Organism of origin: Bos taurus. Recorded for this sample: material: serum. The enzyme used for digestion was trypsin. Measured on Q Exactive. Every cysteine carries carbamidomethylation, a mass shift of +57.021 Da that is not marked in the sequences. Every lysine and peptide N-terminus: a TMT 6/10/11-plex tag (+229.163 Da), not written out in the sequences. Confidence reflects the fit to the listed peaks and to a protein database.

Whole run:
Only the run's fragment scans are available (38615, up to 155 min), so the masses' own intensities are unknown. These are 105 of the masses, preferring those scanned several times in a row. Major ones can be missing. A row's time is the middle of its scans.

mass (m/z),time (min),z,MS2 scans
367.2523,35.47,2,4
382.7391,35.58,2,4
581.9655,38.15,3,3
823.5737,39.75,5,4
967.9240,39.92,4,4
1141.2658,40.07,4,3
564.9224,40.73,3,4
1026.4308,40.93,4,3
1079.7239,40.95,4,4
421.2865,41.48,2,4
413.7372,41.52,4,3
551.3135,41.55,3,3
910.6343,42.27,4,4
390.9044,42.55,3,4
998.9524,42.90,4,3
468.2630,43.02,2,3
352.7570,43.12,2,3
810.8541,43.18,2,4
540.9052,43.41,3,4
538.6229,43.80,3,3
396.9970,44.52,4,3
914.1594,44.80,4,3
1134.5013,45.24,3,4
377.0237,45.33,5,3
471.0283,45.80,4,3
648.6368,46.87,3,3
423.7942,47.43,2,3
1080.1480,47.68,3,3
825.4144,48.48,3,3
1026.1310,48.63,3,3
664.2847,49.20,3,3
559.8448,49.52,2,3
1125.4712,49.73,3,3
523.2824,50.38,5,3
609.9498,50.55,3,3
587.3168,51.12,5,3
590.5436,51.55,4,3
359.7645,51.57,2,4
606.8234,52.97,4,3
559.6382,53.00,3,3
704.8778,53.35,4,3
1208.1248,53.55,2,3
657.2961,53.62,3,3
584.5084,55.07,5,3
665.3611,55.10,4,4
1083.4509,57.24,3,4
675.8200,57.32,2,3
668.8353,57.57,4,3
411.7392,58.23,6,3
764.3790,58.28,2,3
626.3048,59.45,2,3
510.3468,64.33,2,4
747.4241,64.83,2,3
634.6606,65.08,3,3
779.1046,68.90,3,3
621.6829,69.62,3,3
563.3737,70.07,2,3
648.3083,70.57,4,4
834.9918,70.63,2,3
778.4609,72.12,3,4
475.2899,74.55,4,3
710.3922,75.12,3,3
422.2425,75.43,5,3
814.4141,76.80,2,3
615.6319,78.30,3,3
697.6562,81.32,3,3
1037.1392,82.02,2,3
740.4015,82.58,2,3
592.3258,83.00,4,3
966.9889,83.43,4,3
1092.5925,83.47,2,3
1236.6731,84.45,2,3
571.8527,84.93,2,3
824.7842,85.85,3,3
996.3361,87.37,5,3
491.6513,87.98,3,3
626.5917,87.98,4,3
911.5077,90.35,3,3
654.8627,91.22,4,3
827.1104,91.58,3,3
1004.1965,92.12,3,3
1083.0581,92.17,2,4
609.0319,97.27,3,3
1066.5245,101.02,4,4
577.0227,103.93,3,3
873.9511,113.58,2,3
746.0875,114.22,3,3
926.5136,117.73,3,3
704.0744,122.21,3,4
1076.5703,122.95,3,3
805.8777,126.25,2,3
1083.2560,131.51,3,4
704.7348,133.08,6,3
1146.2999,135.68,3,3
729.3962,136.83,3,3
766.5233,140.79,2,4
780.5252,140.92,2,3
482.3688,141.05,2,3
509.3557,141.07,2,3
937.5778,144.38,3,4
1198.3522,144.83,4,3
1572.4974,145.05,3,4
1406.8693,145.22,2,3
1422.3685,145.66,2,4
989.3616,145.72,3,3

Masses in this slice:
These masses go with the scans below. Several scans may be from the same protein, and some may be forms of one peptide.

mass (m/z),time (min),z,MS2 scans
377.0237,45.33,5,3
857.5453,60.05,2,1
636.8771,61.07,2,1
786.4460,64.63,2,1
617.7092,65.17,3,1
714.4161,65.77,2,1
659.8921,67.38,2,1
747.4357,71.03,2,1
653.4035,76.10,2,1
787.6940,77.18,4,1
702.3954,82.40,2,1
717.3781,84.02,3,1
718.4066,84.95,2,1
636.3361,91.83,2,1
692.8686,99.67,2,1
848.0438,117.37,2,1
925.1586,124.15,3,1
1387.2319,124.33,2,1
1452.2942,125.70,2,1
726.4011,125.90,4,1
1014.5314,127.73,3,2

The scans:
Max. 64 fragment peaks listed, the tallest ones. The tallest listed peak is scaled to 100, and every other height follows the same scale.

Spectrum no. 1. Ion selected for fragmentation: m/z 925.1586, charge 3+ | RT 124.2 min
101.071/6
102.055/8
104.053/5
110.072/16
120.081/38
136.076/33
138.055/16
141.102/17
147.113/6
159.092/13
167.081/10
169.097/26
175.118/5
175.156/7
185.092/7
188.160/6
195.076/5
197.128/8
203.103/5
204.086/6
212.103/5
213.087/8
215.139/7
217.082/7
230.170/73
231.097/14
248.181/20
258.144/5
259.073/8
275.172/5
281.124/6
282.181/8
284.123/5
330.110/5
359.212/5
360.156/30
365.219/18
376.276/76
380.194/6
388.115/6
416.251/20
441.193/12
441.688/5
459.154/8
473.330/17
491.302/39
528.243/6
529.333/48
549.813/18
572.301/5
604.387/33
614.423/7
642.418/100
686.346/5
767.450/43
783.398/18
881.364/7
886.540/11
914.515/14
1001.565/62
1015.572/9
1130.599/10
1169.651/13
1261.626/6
Candidate: WLIPFDPALTEMDTFYLDK
Assignment confidence: secure, 99%
From: SERPINA10 protein (SERPINA10, A5PJ69)
Interpreted peaks:
101.071/6 "none"
102.055/8 "immonium E"
104.053/5 "immonium M"
110.072/16 "none"
120.081/38 "immonium F"
136.076/33 "immonium Y"
138.055/16 "none"
141.102/17 "int. PA-CO"
147.113/6 "none"
159.092/13 "immonium W"
167.081/10 "none"
169.097/26 "int. PA"
175.118/5 "none"
175.156/7 "none"
185.092/7 "int. DP-CO"
188.160/6 "none"
195.076/5 "none"
197.128/8 "int. LT-H2O"
203.103/5 "int. TE-CO"
204.086/6 "none"
212.103/5 "none"
213.087/8 "int. DP"
215.139/7 "int. LT"
217.082/7 "int. DT"
230.170/73 "whole tag"
231.097/14 "int. TE"
248.181/20 "none"
258.144/5 "none"
259.073/8 "none"
275.172/5 "none"
281.124/6 "none"
282.181/8 "int. PAL"
284.123/5 "int. DPA"
330.110/5 "none"
359.212/5 "none"
360.156/30 "int. PFD"
365.219/18 "none"
376.276/76 "y1"
380.194/6 "none"
388.115/6 "none"
416.251/20 "b1"
441.193/12 "none"
441.688/5 "none"
459.154/8 "none"
473.330/17 "none"
491.302/39 "y2"
528.243/6 "int. PFDPA"
529.333/48 "b2"
549.813/18 "none"
572.301/5 "none"
604.387/33 "y3"
614.423/7 "a3"
642.418/100 "b3"
686.346/5 "none"
767.450/43 "y4"
783.398/18 "none"
881.364/7 "none"
886.540/11 "b5"
914.515/14 "y5"
1001.565/62 "b6"
1015.572/9 "y6"
1130.599/10 "y7"
1169.651/13 "b8"
1261.626/6 "y8"

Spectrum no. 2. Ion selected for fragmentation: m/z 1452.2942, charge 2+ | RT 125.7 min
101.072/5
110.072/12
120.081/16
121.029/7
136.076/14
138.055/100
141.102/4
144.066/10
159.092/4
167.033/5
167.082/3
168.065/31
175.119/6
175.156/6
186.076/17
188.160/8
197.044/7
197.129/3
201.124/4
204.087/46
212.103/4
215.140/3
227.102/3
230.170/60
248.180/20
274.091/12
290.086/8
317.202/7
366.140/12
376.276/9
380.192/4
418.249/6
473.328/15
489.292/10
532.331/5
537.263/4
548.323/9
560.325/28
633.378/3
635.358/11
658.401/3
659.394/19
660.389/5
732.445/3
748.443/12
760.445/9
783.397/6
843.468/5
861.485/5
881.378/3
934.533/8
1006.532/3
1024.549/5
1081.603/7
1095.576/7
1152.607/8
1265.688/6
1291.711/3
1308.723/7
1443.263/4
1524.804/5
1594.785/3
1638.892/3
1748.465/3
Candidate: STAAVTTYAGIITDQVFSVLSGKD at M+1
Assignment confidence: secure, 99%
From: Apolipoprotein C-II (APOC2, P19034)
Interpreted peaks:
101.072/5 "immonium Q"
110.072/12 "none"
120.081/16 "immonium F"
121.029/7 "none"
136.076/14 "immonium Y"
138.055/100 "none"
141.102/4 "none"
144.066/10 "none"
159.092/4 "none"
167.033/5 "none"
167.082/3 "none"
168.065/31 "none"
175.119/6 "none"
175.156/6 "none"
186.076/17 "none"
188.160/8 "none"
197.044/7 "none"
197.129/3 "none"
201.124/4 "none"
204.087/46 "none"
212.103/4 "none"
215.140/3 "none"
227.102/3 "none"
230.170/60 "whole tag"
248.180/20 "none"
274.091/12 "none"
290.086/8 "none"
317.202/7 "b1"
366.140/12 "none"
376.276/9 "none"
380.192/4 "none"
418.249/6 "b2"
473.328/15 "none"
489.292/10 "b3"
532.331/5 "a4"
537.263/4 "none"
548.323/9 "y3"
560.325/28 "b4"
633.378/3 "none"
635.358/11 "y4"
658.401/3 "none"
659.394/19 "b5"
660.389/5 "none"
732.445/3 "a6"
748.443/12 "y5"
760.445/9 "b6"
783.397/6 "none"
843.468/5 "b7-H2O"
861.485/5 "b7"
881.378/3 "none"
934.533/8 "y7"
1006.532/3 "b8-H2O"
1024.549/5 "b8"
1081.603/7 "y8"
1095.576/7 "b9"
1152.607/8 "b10"
1265.688/6 "b11"
1291.711/3 "y10-NH3"
1308.723/7 "y10"
1443.263/4 "parent-NH3²⁺"
1524.804/5 "y12"
1594.785/3 "none"
1638.892/3 "none"
1748.465/3 "none"

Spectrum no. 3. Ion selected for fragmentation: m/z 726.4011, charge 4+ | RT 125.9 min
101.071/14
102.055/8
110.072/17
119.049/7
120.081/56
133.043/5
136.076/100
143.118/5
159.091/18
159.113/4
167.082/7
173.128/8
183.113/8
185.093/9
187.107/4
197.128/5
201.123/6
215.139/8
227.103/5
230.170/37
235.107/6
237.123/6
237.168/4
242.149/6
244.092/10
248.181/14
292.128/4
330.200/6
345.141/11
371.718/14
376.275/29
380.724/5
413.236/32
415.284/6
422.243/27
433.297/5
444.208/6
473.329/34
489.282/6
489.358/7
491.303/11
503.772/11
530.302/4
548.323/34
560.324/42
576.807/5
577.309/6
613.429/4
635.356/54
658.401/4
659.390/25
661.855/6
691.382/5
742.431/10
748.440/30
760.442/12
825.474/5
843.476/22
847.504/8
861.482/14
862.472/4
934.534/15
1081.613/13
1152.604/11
Candidate: STAAVTTYAGIITDQVFSVLSGKD
Assignment confidence: secure, 99%
From: Apolipoprotein C-II (APOC2, P19034)
Interpreted peaks:
101.071/14 "immonium Q"
102.055/8 "none"
110.072/17 "none"
119.049/7 "none"
120.081/56 "immonium F"
133.043/5 "none"
136.076/100 "immonium Y"
143.118/5 "none"
159.091/18 "none"
159.113/4 "int. SV-CO"
167.082/7 "none"
173.128/8 "int. VT-CO"
183.113/8 "int. VT-H2O"
185.093/9 "none"
187.107/4 "int. SV"
197.128/5 "int. IT-H2O"
201.123/6 "int. VT"
215.139/8 "int. IT"
227.103/5 "none"
230.170/37 "whole tag"
235.107/6 "int. YA"
237.123/6 "none"
237.168/4 "none"
242.149/6 "int. AAV"
244.092/10 "int. DQ"
248.181/14 "none"
292.128/4 "int. YAG"
330.200/6 "none"
345.141/11 "int. TDQ"
371.718/14 "none"
376.275/29 "none"
380.724/5 "none"
413.236/32 "none"
415.284/6 "int. GK"
422.243/27 "none"
433.297/5 "none"
444.208/6 "int. TDQV"
473.329/34 "none"
489.282/6 "b3"
489.358/7 "none"
491.303/11 "y2"
503.772/11 "none"
530.302/4 "none"
548.323/34 "y3"
560.324/42 "b4"
576.807/5 "none"
577.309/6 "none"
613.429/4 "none"
635.356/54 "y4"
658.401/4 "none"
659.390/25 "b5"
661.855/6 "none"
691.382/5 "none"
742.431/10 "b6-H2O"
748.440/30 "y5"
760.442/12 "b6"
825.474/5 "none"
843.476/22 "b7-H2O"
847.504/8 "y6"
861.482/14 "b7"
862.472/4 "none"
934.534/15 "y7"
1081.613/13 "y8"
1152.604/11 "b10"

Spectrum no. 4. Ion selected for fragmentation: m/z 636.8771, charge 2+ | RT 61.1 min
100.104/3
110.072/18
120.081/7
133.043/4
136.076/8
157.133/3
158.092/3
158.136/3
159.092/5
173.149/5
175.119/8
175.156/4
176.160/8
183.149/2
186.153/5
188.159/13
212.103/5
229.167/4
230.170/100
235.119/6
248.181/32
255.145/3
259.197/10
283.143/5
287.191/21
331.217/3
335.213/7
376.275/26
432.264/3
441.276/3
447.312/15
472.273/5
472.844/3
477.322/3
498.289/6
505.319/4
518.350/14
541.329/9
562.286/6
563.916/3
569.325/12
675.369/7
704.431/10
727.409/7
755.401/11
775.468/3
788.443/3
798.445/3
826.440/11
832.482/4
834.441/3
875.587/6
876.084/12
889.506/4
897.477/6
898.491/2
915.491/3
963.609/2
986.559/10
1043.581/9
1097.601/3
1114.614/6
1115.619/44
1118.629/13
Candidate: GPGGAWAAK
Assignment confidence: secure, 99%
From: Serum amyloid A protein (SAA1, P35541) (or a close relative)
Interpreted peaks:
100.104/3 "none"
110.072/18 "none"
120.081/7 "none"
133.043/4 "none"
136.076/8 "none"
157.133/3 "none"
158.092/3 "none"
158.136/3 "none"
159.092/5 "immonium W"
173.149/5 "none"
175.119/8 "none"
175.156/4 "none"
176.160/8 "none"
183.149/2 "none"
186.153/5 "none"
188.159/13 "none"
212.103/5 "int. PGG"
229.167/4 "none"
230.170/100 "whole tag"
235.119/6 "none"
248.181/32 "none"
255.145/3 "none"
259.197/10 "a1"
283.143/5 "none"
287.191/21 "b1"
331.217/3 "none"
335.213/7 "none"
376.275/26 "y1"
432.264/3 "none"
441.276/3 "none"
447.312/15 "y2"
472.273/5 "none"
472.844/3 "none"
477.322/3 "none"
498.289/6 "b4"
505.319/4 "none"
518.350/14 "y3"
541.329/9 "a5"
562.286/6 "none"
563.916/3 "none"
569.325/12 "b5"
675.369/7 "none"
704.431/10 "y4"
727.409/7 "a6"
755.401/11 "b6"
775.468/3 "y5"
788.443/3 "none"
798.445/3 "a7"
826.440/11 "b7"
832.482/4 "y6"
834.441/3 "none"
875.587/6 "none"
876.084/12 "none"
889.506/4 "y7"
897.477/6 "b8"
898.491/2 "none"
915.491/3 "none"
963.609/2 "none"
986.559/10 "y8"
1043.581/9 "none"
1097.601/3 "none"
1114.614/6 "none"
1115.619/44 "none"
1118.629/13 "none"

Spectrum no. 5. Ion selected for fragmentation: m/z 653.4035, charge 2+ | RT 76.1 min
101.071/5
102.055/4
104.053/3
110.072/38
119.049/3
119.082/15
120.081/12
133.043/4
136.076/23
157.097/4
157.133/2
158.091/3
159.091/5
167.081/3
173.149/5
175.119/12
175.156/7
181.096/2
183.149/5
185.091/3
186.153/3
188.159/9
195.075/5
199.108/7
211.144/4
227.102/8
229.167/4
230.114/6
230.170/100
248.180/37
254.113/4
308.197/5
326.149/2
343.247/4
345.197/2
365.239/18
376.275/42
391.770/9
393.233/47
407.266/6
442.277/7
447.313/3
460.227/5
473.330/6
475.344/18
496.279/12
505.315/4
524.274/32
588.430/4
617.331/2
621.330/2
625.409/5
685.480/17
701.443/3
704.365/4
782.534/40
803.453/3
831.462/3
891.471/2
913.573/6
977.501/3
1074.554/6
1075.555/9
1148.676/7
Candidate: YMPPIVK
Assignment confidence: secure, 99%
From: SERPINA10 protein (SERPINA10, A5PJ69)
Interpreted peaks:
101.071/5 "none"
102.055/4 "none"
104.053/3 "immonium M"
110.072/38 "none"
119.049/3 "none"
119.082/15 "none"
120.081/12 "none"
133.043/4 "none"
136.076/23 "immonium Y"
157.097/4 "none"
157.133/2 "none"
158.091/3 "none"
159.091/5 "none"
167.081/3 "none"
173.149/5 "none"
175.119/12 "none"
175.156/7 "none"
181.096/2 "none"
183.149/5 "int. PI-CO"
185.091/3 "none"
186.153/3 "none"
188.159/9 "none"
195.075/5 "none"
199.108/7 "none"
211.144/4 "int. PI"
227.102/8 "none"
229.167/4 "none"
230.114/6 "none"
230.170/100 "whole tag"
248.180/37 "none"
254.113/4 "none"
308.197/5 "int. PPI"
326.149/2 "none"
343.247/4 "y4²⁺"
345.197/2 "none"
365.239/18 "a1"
376.275/42 "y1"
391.770/9 "y5²⁺"
393.233/47 "b1"
407.266/6 "int. PPIV"
442.277/7 "none"
447.313/3 "none"
460.227/5 "none"
473.330/6 "none"
475.344/18 "y2"
496.279/12 "a2"
505.315/4 "none"
524.274/32 "b2"
588.430/4 "y3"
617.331/2 "none"
621.330/2 "b3"
625.409/5 "none"
685.480/17 "y4"
701.443/3 "none"
704.365/4 "none"
782.534/40 "y5"
803.453/3 "none"
831.462/3 "b5"
891.471/2 "none"
913.573/6 "y6"
977.501/3 "none"
1074.554/6 "none"
1075.555/9 "none"
1148.676/7 "none"

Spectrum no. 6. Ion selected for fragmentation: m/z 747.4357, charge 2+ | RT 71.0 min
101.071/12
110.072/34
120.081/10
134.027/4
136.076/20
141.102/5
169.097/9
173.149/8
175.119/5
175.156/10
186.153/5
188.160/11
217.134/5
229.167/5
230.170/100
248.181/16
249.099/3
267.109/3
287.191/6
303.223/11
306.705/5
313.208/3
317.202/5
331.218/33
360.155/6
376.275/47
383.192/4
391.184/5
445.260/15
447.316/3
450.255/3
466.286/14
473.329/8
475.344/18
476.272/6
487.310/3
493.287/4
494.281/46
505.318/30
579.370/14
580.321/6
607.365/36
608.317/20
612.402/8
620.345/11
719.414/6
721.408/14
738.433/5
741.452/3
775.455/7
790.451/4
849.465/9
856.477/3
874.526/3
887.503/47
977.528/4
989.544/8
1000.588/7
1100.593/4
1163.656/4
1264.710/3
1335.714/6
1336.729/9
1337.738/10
Candidate: TYLPAVDEK
Assignment confidence: secure, 99%
From: Apolipoprotein C-II (APOC2, P19034)
Interpreted peaks:
101.071/12 "none"
110.072/34 "none"
120.081/10 "none"
134.027/4 "none"
136.076/20 "immonium Y"
141.102/5 "int. PA-CO"
169.097/9 "int. PA"
173.149/8 "none"
175.119/5 "none"
175.156/10 "none"
186.153/5 "none"
188.160/11 "none"
217.134/5 "none"
229.167/5 "none"
230.170/100 "whole tag"
248.181/16 "none"
249.099/3 "none"
267.109/3 "none"
287.191/6 "none"
303.223/11 "a1"
306.705/5 "none"
313.208/3 "none"
317.202/5 "none"
331.218/33 "b1"
360.155/6 "none"
376.275/47 "y1"
383.192/4 "int. PAVD"
391.184/5 "none"
445.260/15 "none"
447.316/3 "none"
450.255/3 "none"
466.286/14 "a2"
473.329/8 "none"
475.344/18 "none"
476.272/6 "b2-H2O"
487.310/3 "y2-H2O"
493.287/4 "none"
494.281/46 "b2"
505.318/30 "y2"
579.370/14 "a3"
580.321/6 "none"
607.365/36 "b3"
608.317/20 "none"
612.402/8 "none"
620.345/11 "y3"
719.414/6 "y4"
721.408/14 "none"
738.433/5 "parent-H2O²⁺"
741.452/3 "none"
775.455/7 "b5"
790.451/4 "y5"
849.465/9 "none"
856.477/3 "none"
874.526/3 "b6"
887.503/47 "y6"
977.528/4 "none"
989.544/8 "b7"
1000.588/7 "y7"
1100.593/4 "none"
1163.656/4 "y8"
1264.710/3 "none"
1335.714/6 "none"
1336.729/9 "none"
1337.738/10 "none"

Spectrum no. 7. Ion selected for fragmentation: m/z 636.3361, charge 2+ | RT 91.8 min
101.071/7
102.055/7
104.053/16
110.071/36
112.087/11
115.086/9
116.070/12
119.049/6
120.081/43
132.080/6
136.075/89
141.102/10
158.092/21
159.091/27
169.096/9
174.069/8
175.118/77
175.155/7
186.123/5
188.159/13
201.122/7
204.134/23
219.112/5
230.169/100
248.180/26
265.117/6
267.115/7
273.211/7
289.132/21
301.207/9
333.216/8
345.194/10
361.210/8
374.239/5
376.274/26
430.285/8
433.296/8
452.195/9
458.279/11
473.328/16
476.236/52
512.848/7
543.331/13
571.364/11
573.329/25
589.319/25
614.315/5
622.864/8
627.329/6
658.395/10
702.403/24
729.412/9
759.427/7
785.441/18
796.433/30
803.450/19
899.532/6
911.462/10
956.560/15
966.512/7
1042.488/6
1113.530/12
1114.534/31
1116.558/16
Candidate: MDILTYMR
Assignment confidence: secure, 99%
From: Glutathione peroxidase 3 (GPX3, P37141)
Interpreted peaks:
101.071/7 "none"
102.055/7 "none"
104.053/16 "immonium M"
110.071/36 "none"
112.087/11 "immonium R-NH3"
115.086/9 "none"
116.070/12 "none"
119.049/6 "none"
120.081/43 "none"
132.080/6 "none"
136.075/89 "immonium Y"
141.102/10 "none"
158.092/21 "y1-NH3"
159.091/27 "none"
169.096/9 "none"
174.069/8 "none"
175.118/77 "y1"
175.155/7 "none"
186.123/5 "none"
188.159/13 "none"
201.122/7 "none"
204.134/23 "none"
219.112/5 "none"
230.169/100 "whole tag"
248.180/26 "none"
265.117/6 "none"
267.115/7 "none"
273.211/7 "none"
289.132/21 "y2-NH3"
301.207/9 "none"
333.216/8 "a1"
345.194/10 "none"
361.210/8 "b1"
374.239/5 "none"
376.274/26 "none"
430.285/8 "none"
433.296/8 "none"
452.195/9 "y3-NH3"
458.279/11 "none"
473.328/16 "none"
476.236/52 "b2"
512.848/7 "none"
543.331/13 "none"
571.364/11 "none"
573.329/25 "none"
589.319/25 "b3"
614.315/5 "none"
622.864/8 "none"
627.329/6 "parent-H2O²⁺"
658.395/10 "none"
702.403/24 "b4"
729.412/9 "none"
759.427/7 "none"
785.441/18 "b5-H2O"
796.433/30 "y6"
803.450/19 "b5"
899.532/6 "none"
911.462/10 "y7"
956.560/15 "none"
966.512/7 "b6"
1042.488/6 "none"
1113.530/12 "none"
1114.534/31 "none"
1116.558/16 "none"

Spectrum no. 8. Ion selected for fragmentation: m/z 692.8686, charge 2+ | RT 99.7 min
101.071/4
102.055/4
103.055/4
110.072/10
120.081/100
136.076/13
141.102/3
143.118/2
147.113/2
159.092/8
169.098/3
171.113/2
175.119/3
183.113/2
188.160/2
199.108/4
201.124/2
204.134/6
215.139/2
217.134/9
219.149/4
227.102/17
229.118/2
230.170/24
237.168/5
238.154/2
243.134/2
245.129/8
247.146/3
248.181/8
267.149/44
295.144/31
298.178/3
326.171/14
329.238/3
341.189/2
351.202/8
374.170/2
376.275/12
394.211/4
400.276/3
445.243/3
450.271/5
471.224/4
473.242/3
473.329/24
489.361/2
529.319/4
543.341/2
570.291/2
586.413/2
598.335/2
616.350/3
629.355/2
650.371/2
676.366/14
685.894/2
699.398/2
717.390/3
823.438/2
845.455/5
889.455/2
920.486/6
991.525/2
Candidate: none found

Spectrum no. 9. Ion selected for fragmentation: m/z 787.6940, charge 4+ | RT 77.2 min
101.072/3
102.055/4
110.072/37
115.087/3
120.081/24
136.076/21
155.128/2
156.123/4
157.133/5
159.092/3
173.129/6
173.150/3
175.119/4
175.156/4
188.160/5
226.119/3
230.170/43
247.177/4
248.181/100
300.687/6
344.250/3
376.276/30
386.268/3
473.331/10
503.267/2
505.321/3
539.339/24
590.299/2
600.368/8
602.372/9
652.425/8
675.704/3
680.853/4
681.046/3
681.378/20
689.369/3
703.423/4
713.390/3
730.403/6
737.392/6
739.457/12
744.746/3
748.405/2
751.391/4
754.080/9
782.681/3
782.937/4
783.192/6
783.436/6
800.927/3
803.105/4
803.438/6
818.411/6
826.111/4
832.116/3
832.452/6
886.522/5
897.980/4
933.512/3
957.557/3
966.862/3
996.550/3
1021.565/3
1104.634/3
Candidate: unknown

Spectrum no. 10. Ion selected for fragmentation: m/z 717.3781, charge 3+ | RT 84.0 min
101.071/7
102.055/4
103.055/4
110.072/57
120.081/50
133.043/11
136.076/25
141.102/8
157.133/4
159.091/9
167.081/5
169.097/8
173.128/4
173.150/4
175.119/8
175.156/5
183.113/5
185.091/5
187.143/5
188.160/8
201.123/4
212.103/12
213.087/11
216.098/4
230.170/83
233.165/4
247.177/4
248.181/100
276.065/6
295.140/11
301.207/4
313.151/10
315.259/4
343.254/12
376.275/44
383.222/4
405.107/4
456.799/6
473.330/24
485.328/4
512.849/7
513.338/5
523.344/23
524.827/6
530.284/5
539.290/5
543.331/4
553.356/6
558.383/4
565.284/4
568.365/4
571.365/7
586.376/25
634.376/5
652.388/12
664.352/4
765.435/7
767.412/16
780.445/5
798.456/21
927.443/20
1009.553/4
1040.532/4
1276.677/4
Candidate: unidentified

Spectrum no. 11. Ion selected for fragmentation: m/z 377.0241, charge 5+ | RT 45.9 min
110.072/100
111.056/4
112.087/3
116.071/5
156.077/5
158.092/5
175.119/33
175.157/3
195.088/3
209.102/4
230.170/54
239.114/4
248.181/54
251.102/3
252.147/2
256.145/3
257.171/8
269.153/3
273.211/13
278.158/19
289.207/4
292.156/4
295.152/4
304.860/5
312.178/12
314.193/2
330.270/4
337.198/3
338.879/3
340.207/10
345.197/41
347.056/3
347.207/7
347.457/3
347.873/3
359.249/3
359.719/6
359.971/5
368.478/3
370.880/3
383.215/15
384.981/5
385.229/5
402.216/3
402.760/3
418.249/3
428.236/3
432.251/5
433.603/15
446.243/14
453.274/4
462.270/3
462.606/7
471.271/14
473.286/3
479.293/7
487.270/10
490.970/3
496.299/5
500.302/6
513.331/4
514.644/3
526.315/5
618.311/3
Candidate: no confident match

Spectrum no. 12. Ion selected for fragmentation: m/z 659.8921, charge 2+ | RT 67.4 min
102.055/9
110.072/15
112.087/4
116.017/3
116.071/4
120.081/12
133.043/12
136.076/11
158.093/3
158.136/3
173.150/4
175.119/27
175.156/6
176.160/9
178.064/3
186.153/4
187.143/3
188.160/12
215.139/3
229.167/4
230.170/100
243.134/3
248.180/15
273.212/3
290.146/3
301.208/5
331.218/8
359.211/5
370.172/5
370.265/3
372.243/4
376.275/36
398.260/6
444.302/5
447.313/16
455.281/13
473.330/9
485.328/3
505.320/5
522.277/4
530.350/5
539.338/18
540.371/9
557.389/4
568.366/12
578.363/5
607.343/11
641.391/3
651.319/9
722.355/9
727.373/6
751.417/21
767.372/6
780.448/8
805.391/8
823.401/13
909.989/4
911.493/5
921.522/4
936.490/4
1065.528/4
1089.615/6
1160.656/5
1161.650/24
Candidate: PAGLPDKY
Assignment confidence: probable, 85%
From: Serum amyloid A protein (SAA1, P35541) (or a close relative)
Interpreted peaks:
102.055/9 "none"
110.072/15 "none"
112.087/4 "none"
116.017/3 "none"
116.071/4 "none"
120.081/12 "none"
133.043/12 "none"
136.076/11 "immonium Y"
158.093/3 "none"
158.136/3 "none"
173.150/4 "none"
175.119/27 "none"
175.156/6 "none"
176.160/9 "none"
178.064/3 "none"
186.153/4 "none"
187.143/3 "none"
188.160/12 "none"
215.139/3 "none"
229.167/4 "none"
230.170/100 "whole tag"
243.134/3 "none"
248.180/15 "none"
273.212/3 "none"
290.146/3 "none"
301.208/5 "none"
331.218/8 "none"
359.211/5 "none"
370.172/5 "none"
370.265/3 "a2"
372.243/4 "none"
376.275/36 "none"
398.260/6 "b2"
444.302/5 "none"
447.313/16 "none"
455.281/13 "b3"
473.330/9 "none"
485.328/3 "none"
505.320/5 "none"
522.277/4 "none"
530.350/5 "none"
539.338/18 "y2"
540.371/9 "a4"
557.389/4 "none"
568.366/12 "b4"
578.363/5 "none"
607.343/11 "none"
641.391/3 "none"
651.319/9 "none"
722.355/9 "none"
727.373/6 "none"
751.417/21 "y4"
767.372/6 "none"
780.448/8 "b6"
805.391/8 "none"
823.401/13 "none"
909.989/4 "none"
911.493/5 "none"
921.522/4 "y6"
936.490/4 "none"
1065.528/4 "none"
1089.615/6 "none"
1160.656/5 "none"
1161.650/24 "none"

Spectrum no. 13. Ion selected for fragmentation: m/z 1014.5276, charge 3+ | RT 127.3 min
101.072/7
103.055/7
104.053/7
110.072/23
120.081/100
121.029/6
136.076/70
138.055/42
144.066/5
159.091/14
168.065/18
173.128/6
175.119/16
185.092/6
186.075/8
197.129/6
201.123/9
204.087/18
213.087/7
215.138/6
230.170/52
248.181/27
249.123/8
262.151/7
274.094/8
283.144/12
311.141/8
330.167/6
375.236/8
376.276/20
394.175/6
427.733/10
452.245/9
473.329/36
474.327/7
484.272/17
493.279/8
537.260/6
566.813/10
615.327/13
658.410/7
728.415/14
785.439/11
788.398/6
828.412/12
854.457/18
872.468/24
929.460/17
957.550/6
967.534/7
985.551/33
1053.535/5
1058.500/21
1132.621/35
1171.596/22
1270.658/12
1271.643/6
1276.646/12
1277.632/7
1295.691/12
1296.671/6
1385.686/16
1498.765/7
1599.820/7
Candidate: QEAGLGSLFYFTLDVLETGCHVLSR
Assignment confidence: secure, 99%
From: Fetuin-B (FETUB, Q58D62)
Interpreted peaks:
101.072/7 "immonium Q"
103.055/7 "none"
104.053/7 "none"
110.072/23 "immonium H"
120.081/100 "immonium F"
121.029/6 "none"
136.076/70 "immonium Y"
138.055/42 "none"
144.066/5 "none"
159.091/14 "none"
168.065/18 "none"
173.128/6 "int. SL-CO"
175.119/16 "y1"
185.092/6 "none"
186.075/8 "none"
197.129/6 "int. TL-H2O"
201.123/9 "int. SL"
204.087/18 "none"
213.087/7 "none"
215.138/6 "int. TL"
230.170/52 "whole tag"
248.181/27 "none"
249.123/8 "int. FT"
262.151/7 "y2"
274.094/8 "none"
283.144/12 "int. FY-CO"
311.141/8 "int. FY"
330.167/6 "int. TLD"
375.236/8 "y3"
376.276/20 "none"
394.175/6 "none"
427.733/10 "none"
452.245/9 "none"
473.329/36 "none"
474.327/7 "none"
484.272/17 "none"
493.279/8 "none"
537.260/6 "none"
566.813/10 "none"
615.327/13 "b4"
658.410/7 "none"
728.415/14 "b5"
785.439/11 "b6"
788.398/6 "none"
828.412/12 "y7"
854.457/18 "b7-H2O"
872.468/24 "b7"
929.460/17 "y8"
957.550/6 "none"
967.534/7 "b8-H2O"
985.551/33 "b8"
1053.535/5 "none"
1058.500/21 "y9"
1132.621/35 "b9"
1171.596/22 "y10"
1270.658/12 "y11"
1271.643/6 "none"
1276.646/12 "none"
1277.632/7 "none"
1295.691/12 "b10"
1296.671/6 "none"
1385.686/16 "y12"
1498.765/7 "y13"
1599.820/7 "y14"

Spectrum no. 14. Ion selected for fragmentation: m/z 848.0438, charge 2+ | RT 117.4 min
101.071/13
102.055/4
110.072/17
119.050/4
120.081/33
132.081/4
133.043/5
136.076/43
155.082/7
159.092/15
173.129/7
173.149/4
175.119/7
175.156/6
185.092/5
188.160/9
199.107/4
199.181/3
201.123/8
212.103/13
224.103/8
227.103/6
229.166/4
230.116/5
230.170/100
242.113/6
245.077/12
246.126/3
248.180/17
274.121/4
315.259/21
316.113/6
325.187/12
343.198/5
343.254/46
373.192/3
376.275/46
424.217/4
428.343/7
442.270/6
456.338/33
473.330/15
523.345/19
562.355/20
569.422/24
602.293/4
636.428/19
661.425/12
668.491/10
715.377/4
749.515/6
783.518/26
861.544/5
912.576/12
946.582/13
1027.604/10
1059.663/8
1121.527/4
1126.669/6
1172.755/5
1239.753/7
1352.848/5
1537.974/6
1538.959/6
Candidate: LILVDYILFK
Assignment confidence: secure, 99%
From: SERPINA10 protein (SERPINA10, A5PJ69)
Interpreted peaks:
101.071/13 "none"
102.055/4 "none"
110.072/17 "none"
119.050/4 "none"
120.081/33 "immonium F"
132.081/4 "none"
133.043/5 "none"
136.076/43 "immonium Y"
155.082/7 "none"
159.092/15 "none"
173.129/7 "none"
173.149/4 "none"
175.119/7 "none"
175.156/6 "none"
185.092/5 "none"
188.160/9 "none"
199.107/4 "none"
199.181/3 "none"
201.123/8 "none"
212.103/13 "none"
224.103/8 "none"
227.103/6 "none"
229.166/4 "none"
230.116/5 "none"
230.170/100 "whole tag"
242.113/6 "none"
245.077/12 "none"
246.126/3 "none"
248.180/17 "none"
274.121/4 "none"
315.259/21 "a1"
316.113/6 "none"
325.187/12 "none"
343.198/5 "none"
343.254/46 "b1"
373.192/3 "none"
376.275/46 "y1"
424.217/4 "none"
428.343/7 "a2"
442.270/6 "none"
456.338/33 "b2"
473.330/15 "none"
523.345/19 "y2"
562.355/20 "none"
569.422/24 "b3"
602.293/4 "none"
636.428/19 "y3"
661.425/12 "none"
668.491/10 "b4"
715.377/4 "none"
749.515/6 "y4"
783.518/26 "b5"
861.544/5 "none"
912.576/12 "y5"
946.582/13 "b6"
1027.604/10 "y6"
1059.663/8 "b7"
1121.527/4 "none"
1126.669/6 "y7"
1172.755/5 "b8"
1239.753/7 "y8"
1352.848/5 "y9"
1537.974/6 "none"
1538.959/6 "none"

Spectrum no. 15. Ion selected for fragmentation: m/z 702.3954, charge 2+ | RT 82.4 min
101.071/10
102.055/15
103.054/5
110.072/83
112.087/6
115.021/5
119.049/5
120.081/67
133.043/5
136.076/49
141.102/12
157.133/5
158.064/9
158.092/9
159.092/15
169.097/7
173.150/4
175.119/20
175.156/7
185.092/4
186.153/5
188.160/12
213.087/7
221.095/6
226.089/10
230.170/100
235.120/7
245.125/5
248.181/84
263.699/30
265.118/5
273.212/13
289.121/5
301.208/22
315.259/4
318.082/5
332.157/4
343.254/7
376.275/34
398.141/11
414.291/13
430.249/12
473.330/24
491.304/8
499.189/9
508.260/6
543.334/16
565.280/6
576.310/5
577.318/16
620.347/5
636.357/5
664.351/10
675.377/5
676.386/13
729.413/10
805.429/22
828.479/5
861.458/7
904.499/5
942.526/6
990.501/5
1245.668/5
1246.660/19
Candidate: ALEWVGGISSR
Assignment confidence: secure, 99%
From: a variant or close relative of Ig-like domain-containing protein (A0ABI0NJN8)
Interpreted peaks:
101.071/10 "none"
102.055/15 "immonium E"
103.054/5 "none"
110.072/83 "none"
112.087/6 "immonium R-NH3"
115.021/5 "none"
119.049/5 "none"
120.081/67 "none"
133.043/5 "none"
136.076/49 "none"
141.102/12 "none"
157.133/5 "none"
158.064/9 "none"
158.092/9 "y1-NH3"
159.092/15 "immonium W"
169.097/7 "none"
173.150/4 "none"
175.119/20 "y1"
175.156/7 "none"
185.092/4 "none"
186.153/5 "none"
188.160/12 "none"
213.087/7 "none"
221.095/6 "none"
226.089/10 "none"
230.170/100 "whole tag"
235.120/7 "none"
245.125/5 "y2-NH3"
248.181/84 "none"
263.699/30 "none"
265.118/5 "none"
273.212/13 "a1"
289.121/5 "none"
301.208/22 "b1"
315.259/4 "none"
318.082/5 "none"
332.157/4 "y3-NH3"
343.254/7 "none"
376.275/34 "none"
398.141/11 "none"
414.291/13 "b2"
430.249/12 "none"
473.330/24 "none"
491.304/8 "none"
499.189/9 "none"
508.260/6 "none"
543.334/16 "b3"
565.280/6 "none"
576.310/5 "y6"
577.318/16 "none"
620.347/5 "none"
636.357/5 "none"
664.351/10 "none"
675.377/5 "y7"
676.386/13 "none"
729.413/10 "b4"
805.429/22 "none"
828.479/5 "b5"
861.458/7 "y8"
904.499/5 "none"
942.526/6 "b7"
990.501/5 "y9"
1245.668/5 "none"
1246.660/19 "none"

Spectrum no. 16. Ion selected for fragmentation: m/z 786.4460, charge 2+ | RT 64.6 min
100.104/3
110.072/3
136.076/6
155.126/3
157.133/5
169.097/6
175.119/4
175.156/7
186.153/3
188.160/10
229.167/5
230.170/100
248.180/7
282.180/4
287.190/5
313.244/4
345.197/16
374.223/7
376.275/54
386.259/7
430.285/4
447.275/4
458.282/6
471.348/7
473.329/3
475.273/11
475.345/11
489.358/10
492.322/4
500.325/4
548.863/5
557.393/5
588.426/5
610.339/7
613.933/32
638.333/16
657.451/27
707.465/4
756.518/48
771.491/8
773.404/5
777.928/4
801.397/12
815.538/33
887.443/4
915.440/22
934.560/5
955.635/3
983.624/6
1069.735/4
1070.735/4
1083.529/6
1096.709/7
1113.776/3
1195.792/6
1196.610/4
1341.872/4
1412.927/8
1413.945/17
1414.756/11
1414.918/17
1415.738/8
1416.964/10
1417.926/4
Candidate: GSTYYNPALK
Assignment confidence: secure, 99%
From: Ig-like domain-containing protein (A0ABI0NJN8)
Interpreted peaks:
100.104/3 "none"
110.072/3 "none"
136.076/6 "immonium Y"
155.126/3 "none"
157.133/5 "none"
169.097/6 "none"
175.119/4 "none"
175.156/7 "none"
186.153/3 "none"
188.160/10 "none"
229.167/5 "none"
230.170/100 "whole tag"
248.180/7 "none"
282.180/4 "int. PAL"
287.190/5 "b1"
313.244/4 "none"
345.197/16 "none"
374.223/7 "b2"
376.275/54 "y1"
386.259/7 "none"
430.285/4 "none"
447.275/4 "a3"
458.282/6 "none"
471.348/7 "y2-H2O"
473.329/3 "none"
475.273/11 "b3"
475.345/11 "none"
489.358/10 "y2"
492.322/4 "none"
500.325/4 "none"
548.863/5 "none"
557.393/5 "none"
588.426/5 "none"
610.339/7 "a4"
613.933/32 "none"
638.333/16 "b4"
657.451/27 "y4"
707.465/4 "none"
756.518/48 "none"
771.491/8 "y5"
773.404/5 "a5"
777.928/4 "parent-NH3²⁺"
801.397/12 "b5"
815.538/33 "none"
887.443/4 "a6"
915.440/22 "b6"
934.560/5 "y6"
955.635/3 "none"
983.624/6 "none"
1069.735/4 "none"
1070.735/4 "none"
1083.529/6 "b8"
1096.709/7 "none"
1113.776/3 "none"
1195.792/6 "none"
1196.610/4 "b9"
1341.872/4 "none"
1412.927/8 "none"
1413.945/17 "none"
1414.756/11 "none"
1414.918/17 "none"
1415.738/8 "none"
1416.964/10 "none"
1417.926/4 "none"

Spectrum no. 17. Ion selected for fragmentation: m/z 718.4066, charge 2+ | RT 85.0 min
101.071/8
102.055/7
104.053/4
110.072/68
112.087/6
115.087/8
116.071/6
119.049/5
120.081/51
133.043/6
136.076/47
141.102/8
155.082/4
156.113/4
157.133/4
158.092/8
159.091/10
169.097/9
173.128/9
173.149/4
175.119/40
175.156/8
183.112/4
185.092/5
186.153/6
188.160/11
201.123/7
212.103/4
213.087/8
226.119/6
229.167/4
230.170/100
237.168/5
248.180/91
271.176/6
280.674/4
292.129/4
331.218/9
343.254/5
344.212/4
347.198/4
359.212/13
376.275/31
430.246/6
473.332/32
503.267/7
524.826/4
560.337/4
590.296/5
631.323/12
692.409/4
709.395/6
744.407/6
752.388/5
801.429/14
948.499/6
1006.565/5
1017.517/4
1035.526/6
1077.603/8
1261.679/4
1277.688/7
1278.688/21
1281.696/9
Candidate: EASNLGFSLLR
Assignment confidence: secure, 99%
From: SERPINA10 protein (SERPINA10, A5PJ69)
Interpreted peaks:
101.071/8 "none"
102.055/7 "immonium E"
104.053/4 "none"
110.072/68 "none"
112.087/6 "immonium R-NH3"
115.087/8 "none"
116.071/6 "none"
119.049/5 "none"
120.081/51 "immonium F"
133.043/6 "none"
136.076/47 "none"
141.102/8 "none"
155.082/4 "none"
156.113/4 "none"
157.133/4 "none"
158.092/8 "y1-NH3"
159.091/10 "none"
169.097/9 "none"
173.128/9 "none"
173.149/4 "none"
175.119/40 "y1"
175.156/8 "none"
183.112/4 "none"
185.092/5 "none"
186.153/6 "none"
188.160/11 "none"
201.123/7 "none"
212.103/4 "none"
213.087/8 "none"
226.119/6 "none"
229.167/4 "none"
230.170/100 "whole tag"
237.168/5 "none"
248.180/91 "none"
271.176/6 "y2-NH3"
280.674/4 "none"
292.129/4 "int. GFS"
331.218/9 "a1"
343.254/5 "none"
344.212/4 "none"
347.198/4 "none"
359.212/13 "b1"
376.275/31 "none"
430.246/6 "b2"
473.332/32 "none"
503.267/7 "none"
524.826/4 "none"
560.337/4 "none"
590.296/5 "none"
631.323/12 "b4"
692.409/4 "y6"
709.395/6 "parent-H2O²⁺"
744.407/6 "b5"
752.388/5 "none"
801.429/14 "b6"
948.499/6 "b7"
1006.565/5 "y9"
1017.517/4 "b8-H2O"
1035.526/6 "b8"
1077.603/8 "y10"
1261.679/4 "none"
1277.688/7 "none"
1278.688/21 "none"
1281.696/9 "none"

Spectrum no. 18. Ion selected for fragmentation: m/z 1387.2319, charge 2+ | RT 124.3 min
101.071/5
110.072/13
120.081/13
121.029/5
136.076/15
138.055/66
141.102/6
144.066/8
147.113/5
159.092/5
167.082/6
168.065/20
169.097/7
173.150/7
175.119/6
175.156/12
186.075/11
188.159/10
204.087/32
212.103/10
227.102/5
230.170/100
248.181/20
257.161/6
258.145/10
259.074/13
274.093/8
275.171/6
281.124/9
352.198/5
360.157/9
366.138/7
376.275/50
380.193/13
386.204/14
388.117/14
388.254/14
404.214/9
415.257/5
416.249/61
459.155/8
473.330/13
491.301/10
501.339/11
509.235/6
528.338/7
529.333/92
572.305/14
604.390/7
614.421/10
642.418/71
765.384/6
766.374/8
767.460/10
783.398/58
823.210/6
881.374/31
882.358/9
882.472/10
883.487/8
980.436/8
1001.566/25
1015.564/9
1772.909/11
Same neutral mass as scan 1, at another charge and at about the same time. The peaks in common include that scan's b1, b2, b3, b6, y1, y2, y3 and y6.
Candidate: WLIPFDPALTEMDTFYLDK
Assignment confidence: secure, 99%
From: SERPINA10 protein (SERPINA10, A5PJ69)
Interpreted peaks:
101.071/5 "none"
110.072/13 "none"
120.081/13 "immonium F"
121.029/5 "none"
136.076/15 "immonium Y"
138.055/66 "none"
141.102/6 "none"
144.066/8 "none"
147.113/5 "none"
159.092/5 "immonium W"
167.082/6 "none"
168.065/20 "none"
169.097/7 "none"
173.150/7 "none"
175.119/6 "none"
175.156/12 "none"
186.075/11 "none"
188.159/10 "none"
204.087/32 "none"
212.103/10 "none"
227.102/5 "none"
230.170/100 "whole tag"
248.181/20 "none"
257.161/6 "none"
258.145/10 "none"
259.074/13 "none"
274.093/8 "none"
275.171/6 "none"
281.124/9 "none"
352.198/5 "none"
360.157/9 "int. PFD"
366.138/7 "none"
376.275/50 "y1"
380.193/13 "none"
386.204/14 "none"
388.117/14 "none"
388.254/14 "a1"
404.214/9 "none"
415.257/5 "none"
416.249/61 "b1"
459.155/8 "none"
473.330/13 "none"
491.301/10 "y2"
501.339/11 "a2"
509.235/6 "none"
528.338/7 "none"
529.333/92 "b2"
572.305/14 "none"
604.390/7 "y3"
614.421/10 "a3"
642.418/71 "b3"
765.384/6 "none"
766.374/8 "none"
767.460/10 "none"
783.398/58 "none"
823.210/6 "none"
881.374/31 "none"
882.358/9 "none"
882.472/10 "none"
883.487/8 "none"
980.436/8 "none"
1001.566/25 "b6"
1015.564/9 "y6"
1772.909/11 "y13"

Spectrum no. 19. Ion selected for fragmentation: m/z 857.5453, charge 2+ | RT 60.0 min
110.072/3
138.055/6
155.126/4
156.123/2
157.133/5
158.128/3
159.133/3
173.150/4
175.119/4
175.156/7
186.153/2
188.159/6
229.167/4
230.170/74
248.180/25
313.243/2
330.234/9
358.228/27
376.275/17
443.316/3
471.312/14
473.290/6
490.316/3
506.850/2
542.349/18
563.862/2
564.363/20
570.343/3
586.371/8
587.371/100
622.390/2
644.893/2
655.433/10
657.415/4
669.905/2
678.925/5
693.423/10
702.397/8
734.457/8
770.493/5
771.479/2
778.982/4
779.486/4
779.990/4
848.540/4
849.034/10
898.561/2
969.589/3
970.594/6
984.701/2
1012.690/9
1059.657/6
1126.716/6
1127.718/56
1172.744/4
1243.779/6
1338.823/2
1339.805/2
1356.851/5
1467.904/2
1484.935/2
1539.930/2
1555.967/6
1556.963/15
Candidate: QLALKDPNK
Assignment confidence: secure, 99%
From: Serpin A3-4 (SERPINA3-4, A2I7N0) (or a close relative)
Interpreted peaks:
110.072/3 "none"
138.055/6 "none"
155.126/4 "none"
156.123/2 "none"
157.133/5 "none"
158.128/3 "none"
159.133/3 "none"
173.150/4 "none"
175.119/4 "none"
175.156/7 "none"
186.153/2 "none"
188.159/6 "none"
229.167/4 "none"
230.170/74 "whole tag"
248.180/25 "none"
313.243/2 "none"
330.234/9 "a1"
358.228/27 "b1"
376.275/17 "y1"
443.316/3 "a2"
471.312/14 "b2"
473.290/6 "y2-NH3"
490.316/3 "y2"
506.850/2 "b5²⁺"
542.349/18 "b3"
563.862/2 "none"
564.363/20 "b6²⁺"
570.343/3 "y3-NH3"
586.371/8 "int. LKD"
587.371/100 "y3"
622.390/2 "y7²⁺"
644.893/2 "none"
655.433/10 "b4"
657.415/4 "int. ALKD"
669.905/2 "b8²⁺"
678.925/5 "none"
693.423/10 "none"
702.397/8 "y4"
734.457/8 "none"
770.493/5 "none"
771.479/2 "none"
778.982/4 "none"
779.486/4 "none"
779.990/4 "none"
848.540/4 "parent-H2O²⁺"
849.034/10 "parent-NH3²⁺"
898.561/2 "none"
969.589/3 "none"
970.594/6 "none"
984.701/2 "a5"
1012.690/9 "b5"
1059.657/6 "y5"
1126.716/6 "none"
1127.718/56 "b6"
1172.744/4 "y6"
1243.779/6 "y7"
1338.823/2 "b8"
1339.805/2 "none"
1356.851/5 "y8"
1467.904/2 "none"
1484.935/2 "none"
1539.930/2 "none"
1555.967/6 "none"
1556.963/15 "none"

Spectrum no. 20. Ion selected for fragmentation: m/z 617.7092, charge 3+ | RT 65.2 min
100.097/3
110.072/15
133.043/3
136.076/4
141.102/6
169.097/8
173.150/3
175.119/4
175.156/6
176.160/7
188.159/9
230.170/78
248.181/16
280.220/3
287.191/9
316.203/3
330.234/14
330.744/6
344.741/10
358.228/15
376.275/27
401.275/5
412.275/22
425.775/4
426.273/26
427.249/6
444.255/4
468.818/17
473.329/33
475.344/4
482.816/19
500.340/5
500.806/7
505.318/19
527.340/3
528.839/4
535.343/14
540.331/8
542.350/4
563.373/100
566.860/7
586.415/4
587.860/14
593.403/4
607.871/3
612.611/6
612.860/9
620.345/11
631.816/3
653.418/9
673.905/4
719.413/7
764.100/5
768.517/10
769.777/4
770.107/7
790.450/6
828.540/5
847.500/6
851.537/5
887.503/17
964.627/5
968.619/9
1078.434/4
Against scan 6, this peptide measures about 357.25 Da heavier. The peaks in common include that scan's y1, y2, y3, y4, y5 and y6. Moved by the same mass: scan 6's b2 to 851.537 (b3 here), b3 to 964.627 (b4 here).
Candidate: KTYLPAVDEK
Assignment confidence: secure, 99%
From: Apolipoprotein C-II (APOC2, P19034)
Interpreted peaks:
100.097/3 "none"
110.072/15 "none"
133.043/3 "none"
136.076/4 "immonium Y"
141.102/6 "none"
169.097/8 "none"
173.150/3 "none"
175.119/4 "none"
175.156/6 "none"
176.160/7 "none"
188.159/9 "none"
230.170/78 "whole tag"
248.181/16 "none"
280.220/3 "none"
287.191/9 "none"
316.203/3 "none"
330.234/14 "none"
330.744/6 "none"
344.741/10 "b2²⁺"
358.228/15 "none"
376.275/27 "y1"
401.275/5 "none"
412.275/22 "none"
425.775/4 "none"
426.273/26 "b3²⁺"
427.249/6 "none"
444.255/4 "y6²⁺"
468.818/17 "none"
473.329/33 "none"
475.344/4 "none"
482.816/19 "b4²⁺"
500.340/5 "none"
500.806/7 "none"
505.318/19 "y2"
527.340/3 "none"
528.839/4 "none"
535.343/14 "none"
540.331/8 "none"
542.350/4 "none"
563.373/100 "none"
566.860/7 "b6²⁺"
586.415/4 "none"
587.860/14 "none"
593.403/4 "none"
607.871/3 "none"
612.611/6 "none"
612.860/9 "none"
620.345/11 "y3"
631.816/3 "none"
653.418/9 "none"
673.905/4 "b8²⁺"
719.413/7 "y4"
764.100/5 "none"
768.517/10 "none"
769.777/4 "none"
770.107/7 "none"
790.450/6 "y5"
828.540/5 "none"
847.500/6 "none"
851.537/5 "b3"
887.503/17 "y6"
964.627/5 "b4"
968.619/9 "none"
1078.434/4 "none"

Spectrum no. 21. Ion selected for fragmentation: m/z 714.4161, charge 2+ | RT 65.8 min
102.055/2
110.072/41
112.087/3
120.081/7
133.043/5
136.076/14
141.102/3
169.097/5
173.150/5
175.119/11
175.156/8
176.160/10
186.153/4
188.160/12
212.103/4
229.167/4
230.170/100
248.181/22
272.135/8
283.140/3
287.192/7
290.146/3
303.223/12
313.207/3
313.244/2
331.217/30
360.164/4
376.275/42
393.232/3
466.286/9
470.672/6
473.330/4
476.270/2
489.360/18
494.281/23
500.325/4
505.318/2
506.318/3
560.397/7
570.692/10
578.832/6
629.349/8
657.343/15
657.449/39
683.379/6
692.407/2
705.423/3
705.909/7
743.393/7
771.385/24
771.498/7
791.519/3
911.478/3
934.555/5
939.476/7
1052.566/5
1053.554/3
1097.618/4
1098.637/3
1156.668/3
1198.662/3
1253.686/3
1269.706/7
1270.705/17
Compared with scan 16, this peptide measures about 144.06 Da lighter. The peaks in common include scan 16's y1, y2, y4, y5 and y6. Shifted by that mass: that scan's b3 to 331.217 (b1 here), b4 to 494.281 (b2 here), b5 to 657.343 (b3 here), b6 to 771.385 (b4 here), b8 to 939.476 (b6 here).
Candidate: TYYNPALK
Assignment confidence: secure, 99%
From: Ig-like domain-containing protein (A0ABI0NJN8)
Interpreted peaks:
102.055/2 "none"
110.072/41 "none"
112.087/3 "none"
120.081/7 "none"
133.043/5 "none"
136.076/14 "immonium Y"
141.102/3 "int. PA-CO"
169.097/5 "int. PA"
173.150/5 "none"
175.119/11 "none"
175.156/8 "none"
176.160/10 "none"
186.153/4 "none"
188.160/12 "none"
212.103/4 "int. NP"
229.167/4 "none"
230.170/100 "whole tag"
248.181/22 "none"
272.135/8 "none"
283.140/3 "int. NPA"
287.192/7 "none"
290.146/3 "none"
303.223/12 "a1"
313.207/3 "none"
313.244/2 "none"
331.217/30 "b1"
360.164/4 "none"
376.275/42 "y1"
393.232/3 "none"
466.286/9 "a2"
470.672/6 "none"
473.330/4 "none"
476.270/2 "b2-H2O"
489.360/18 "y2"
494.281/23 "b2"
500.325/4 "none"
505.318/2 "none"
506.318/3 "none"
560.397/7 "y3"
570.692/10 "none"
578.832/6 "none"
629.349/8 "a3"
657.343/15 "b3"
657.449/39 "y4"
683.379/6 "none"
692.407/2 "none"
705.423/3 "none"
705.909/7 "parent-NH3²⁺"
743.393/7 "a4"
771.385/24 "b4"
771.498/7 "y5"
791.519/3 "none"
911.478/3 "a6"
934.555/5 "y6"
939.476/7 "b6"
1052.566/5 "b7"
1053.554/3 "none"
1097.618/4 "y7"
1098.637/3 "none"
1156.668/3 "none"
1198.662/3 "none"
1253.686/3 "none"
1269.706/7 "none"
1270.705/17 "none"

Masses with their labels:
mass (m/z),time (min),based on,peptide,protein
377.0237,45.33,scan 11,unassigned,-
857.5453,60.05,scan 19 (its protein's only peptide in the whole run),QLALKDPNK,SERPINA3-4 (or a close relative) (rests on one peptide)
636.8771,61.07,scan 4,GPGGAWAAK,SAA1 (or a close relative)
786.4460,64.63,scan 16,GSTYYNPALK,Ig-like domain-containing protein (A0ABI0NJN8)
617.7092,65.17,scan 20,KTYLPAVDEK,APOC2
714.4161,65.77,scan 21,TYYNPALK,Ig-like domain-containing protein (A0ABI0NJN8)
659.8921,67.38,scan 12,PAGLPDKY,SAA1 (or a close relative)
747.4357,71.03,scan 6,TYLPAVDEK,APOC2
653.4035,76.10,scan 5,YMPPIVK,SERPINA10
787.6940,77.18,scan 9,unassigned,-
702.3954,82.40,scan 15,ALEWVGGISSR,a variant or close relative of Ig-like domain-containing protein (A0ABI0NJN8)
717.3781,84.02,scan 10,unassigned,-
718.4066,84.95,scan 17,EASNLGFSLLR,SERPINA10
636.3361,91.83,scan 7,MDILTYMR,GPX3
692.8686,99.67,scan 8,unassigned,-
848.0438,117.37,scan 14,LILVDYILFK,SERPINA10
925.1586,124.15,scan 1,WLIPFDPALTEMDTFYLDK,SERPINA10
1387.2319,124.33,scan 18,WLIPFDPALTEMDTFYLDK,SERPINA10
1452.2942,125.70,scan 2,STAAVTTYAGIITDQVFSVLSGKD at M+1,APOC2
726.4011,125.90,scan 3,STAAVTTYAGIITDQVFSVLSGKD,APOC2
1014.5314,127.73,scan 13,QEAGLGSLFYFTLDVLETGCHVLSR,FETUB

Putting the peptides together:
- Scans 1, 5, 14, 17 and 18: 4 peptides of SERPINA10 protein (SERPINA10, A5PJ69). These scans cover residues 80-90, 238-247, 250-268 and 417-423 of its 452 residues.
- Scans 2, 3, 6 and 20: 3 peptides of Apolipoprotein C-II (APOC2, P19034). These scans cover residues 61-70 and 78-101 of its 101 residues.
- Scans 4 and 12: 2 peptides of Serum amyloid A protein (SAA1, P35541). These scans cover residues 65-73 and 123-130 of its 130 residues. Each could also come from a close relative.
- Scans 15, 16 and 21: 3 peptides of Ig-like domain-containing protein (A0ABI0NJN8) or of its close relatives.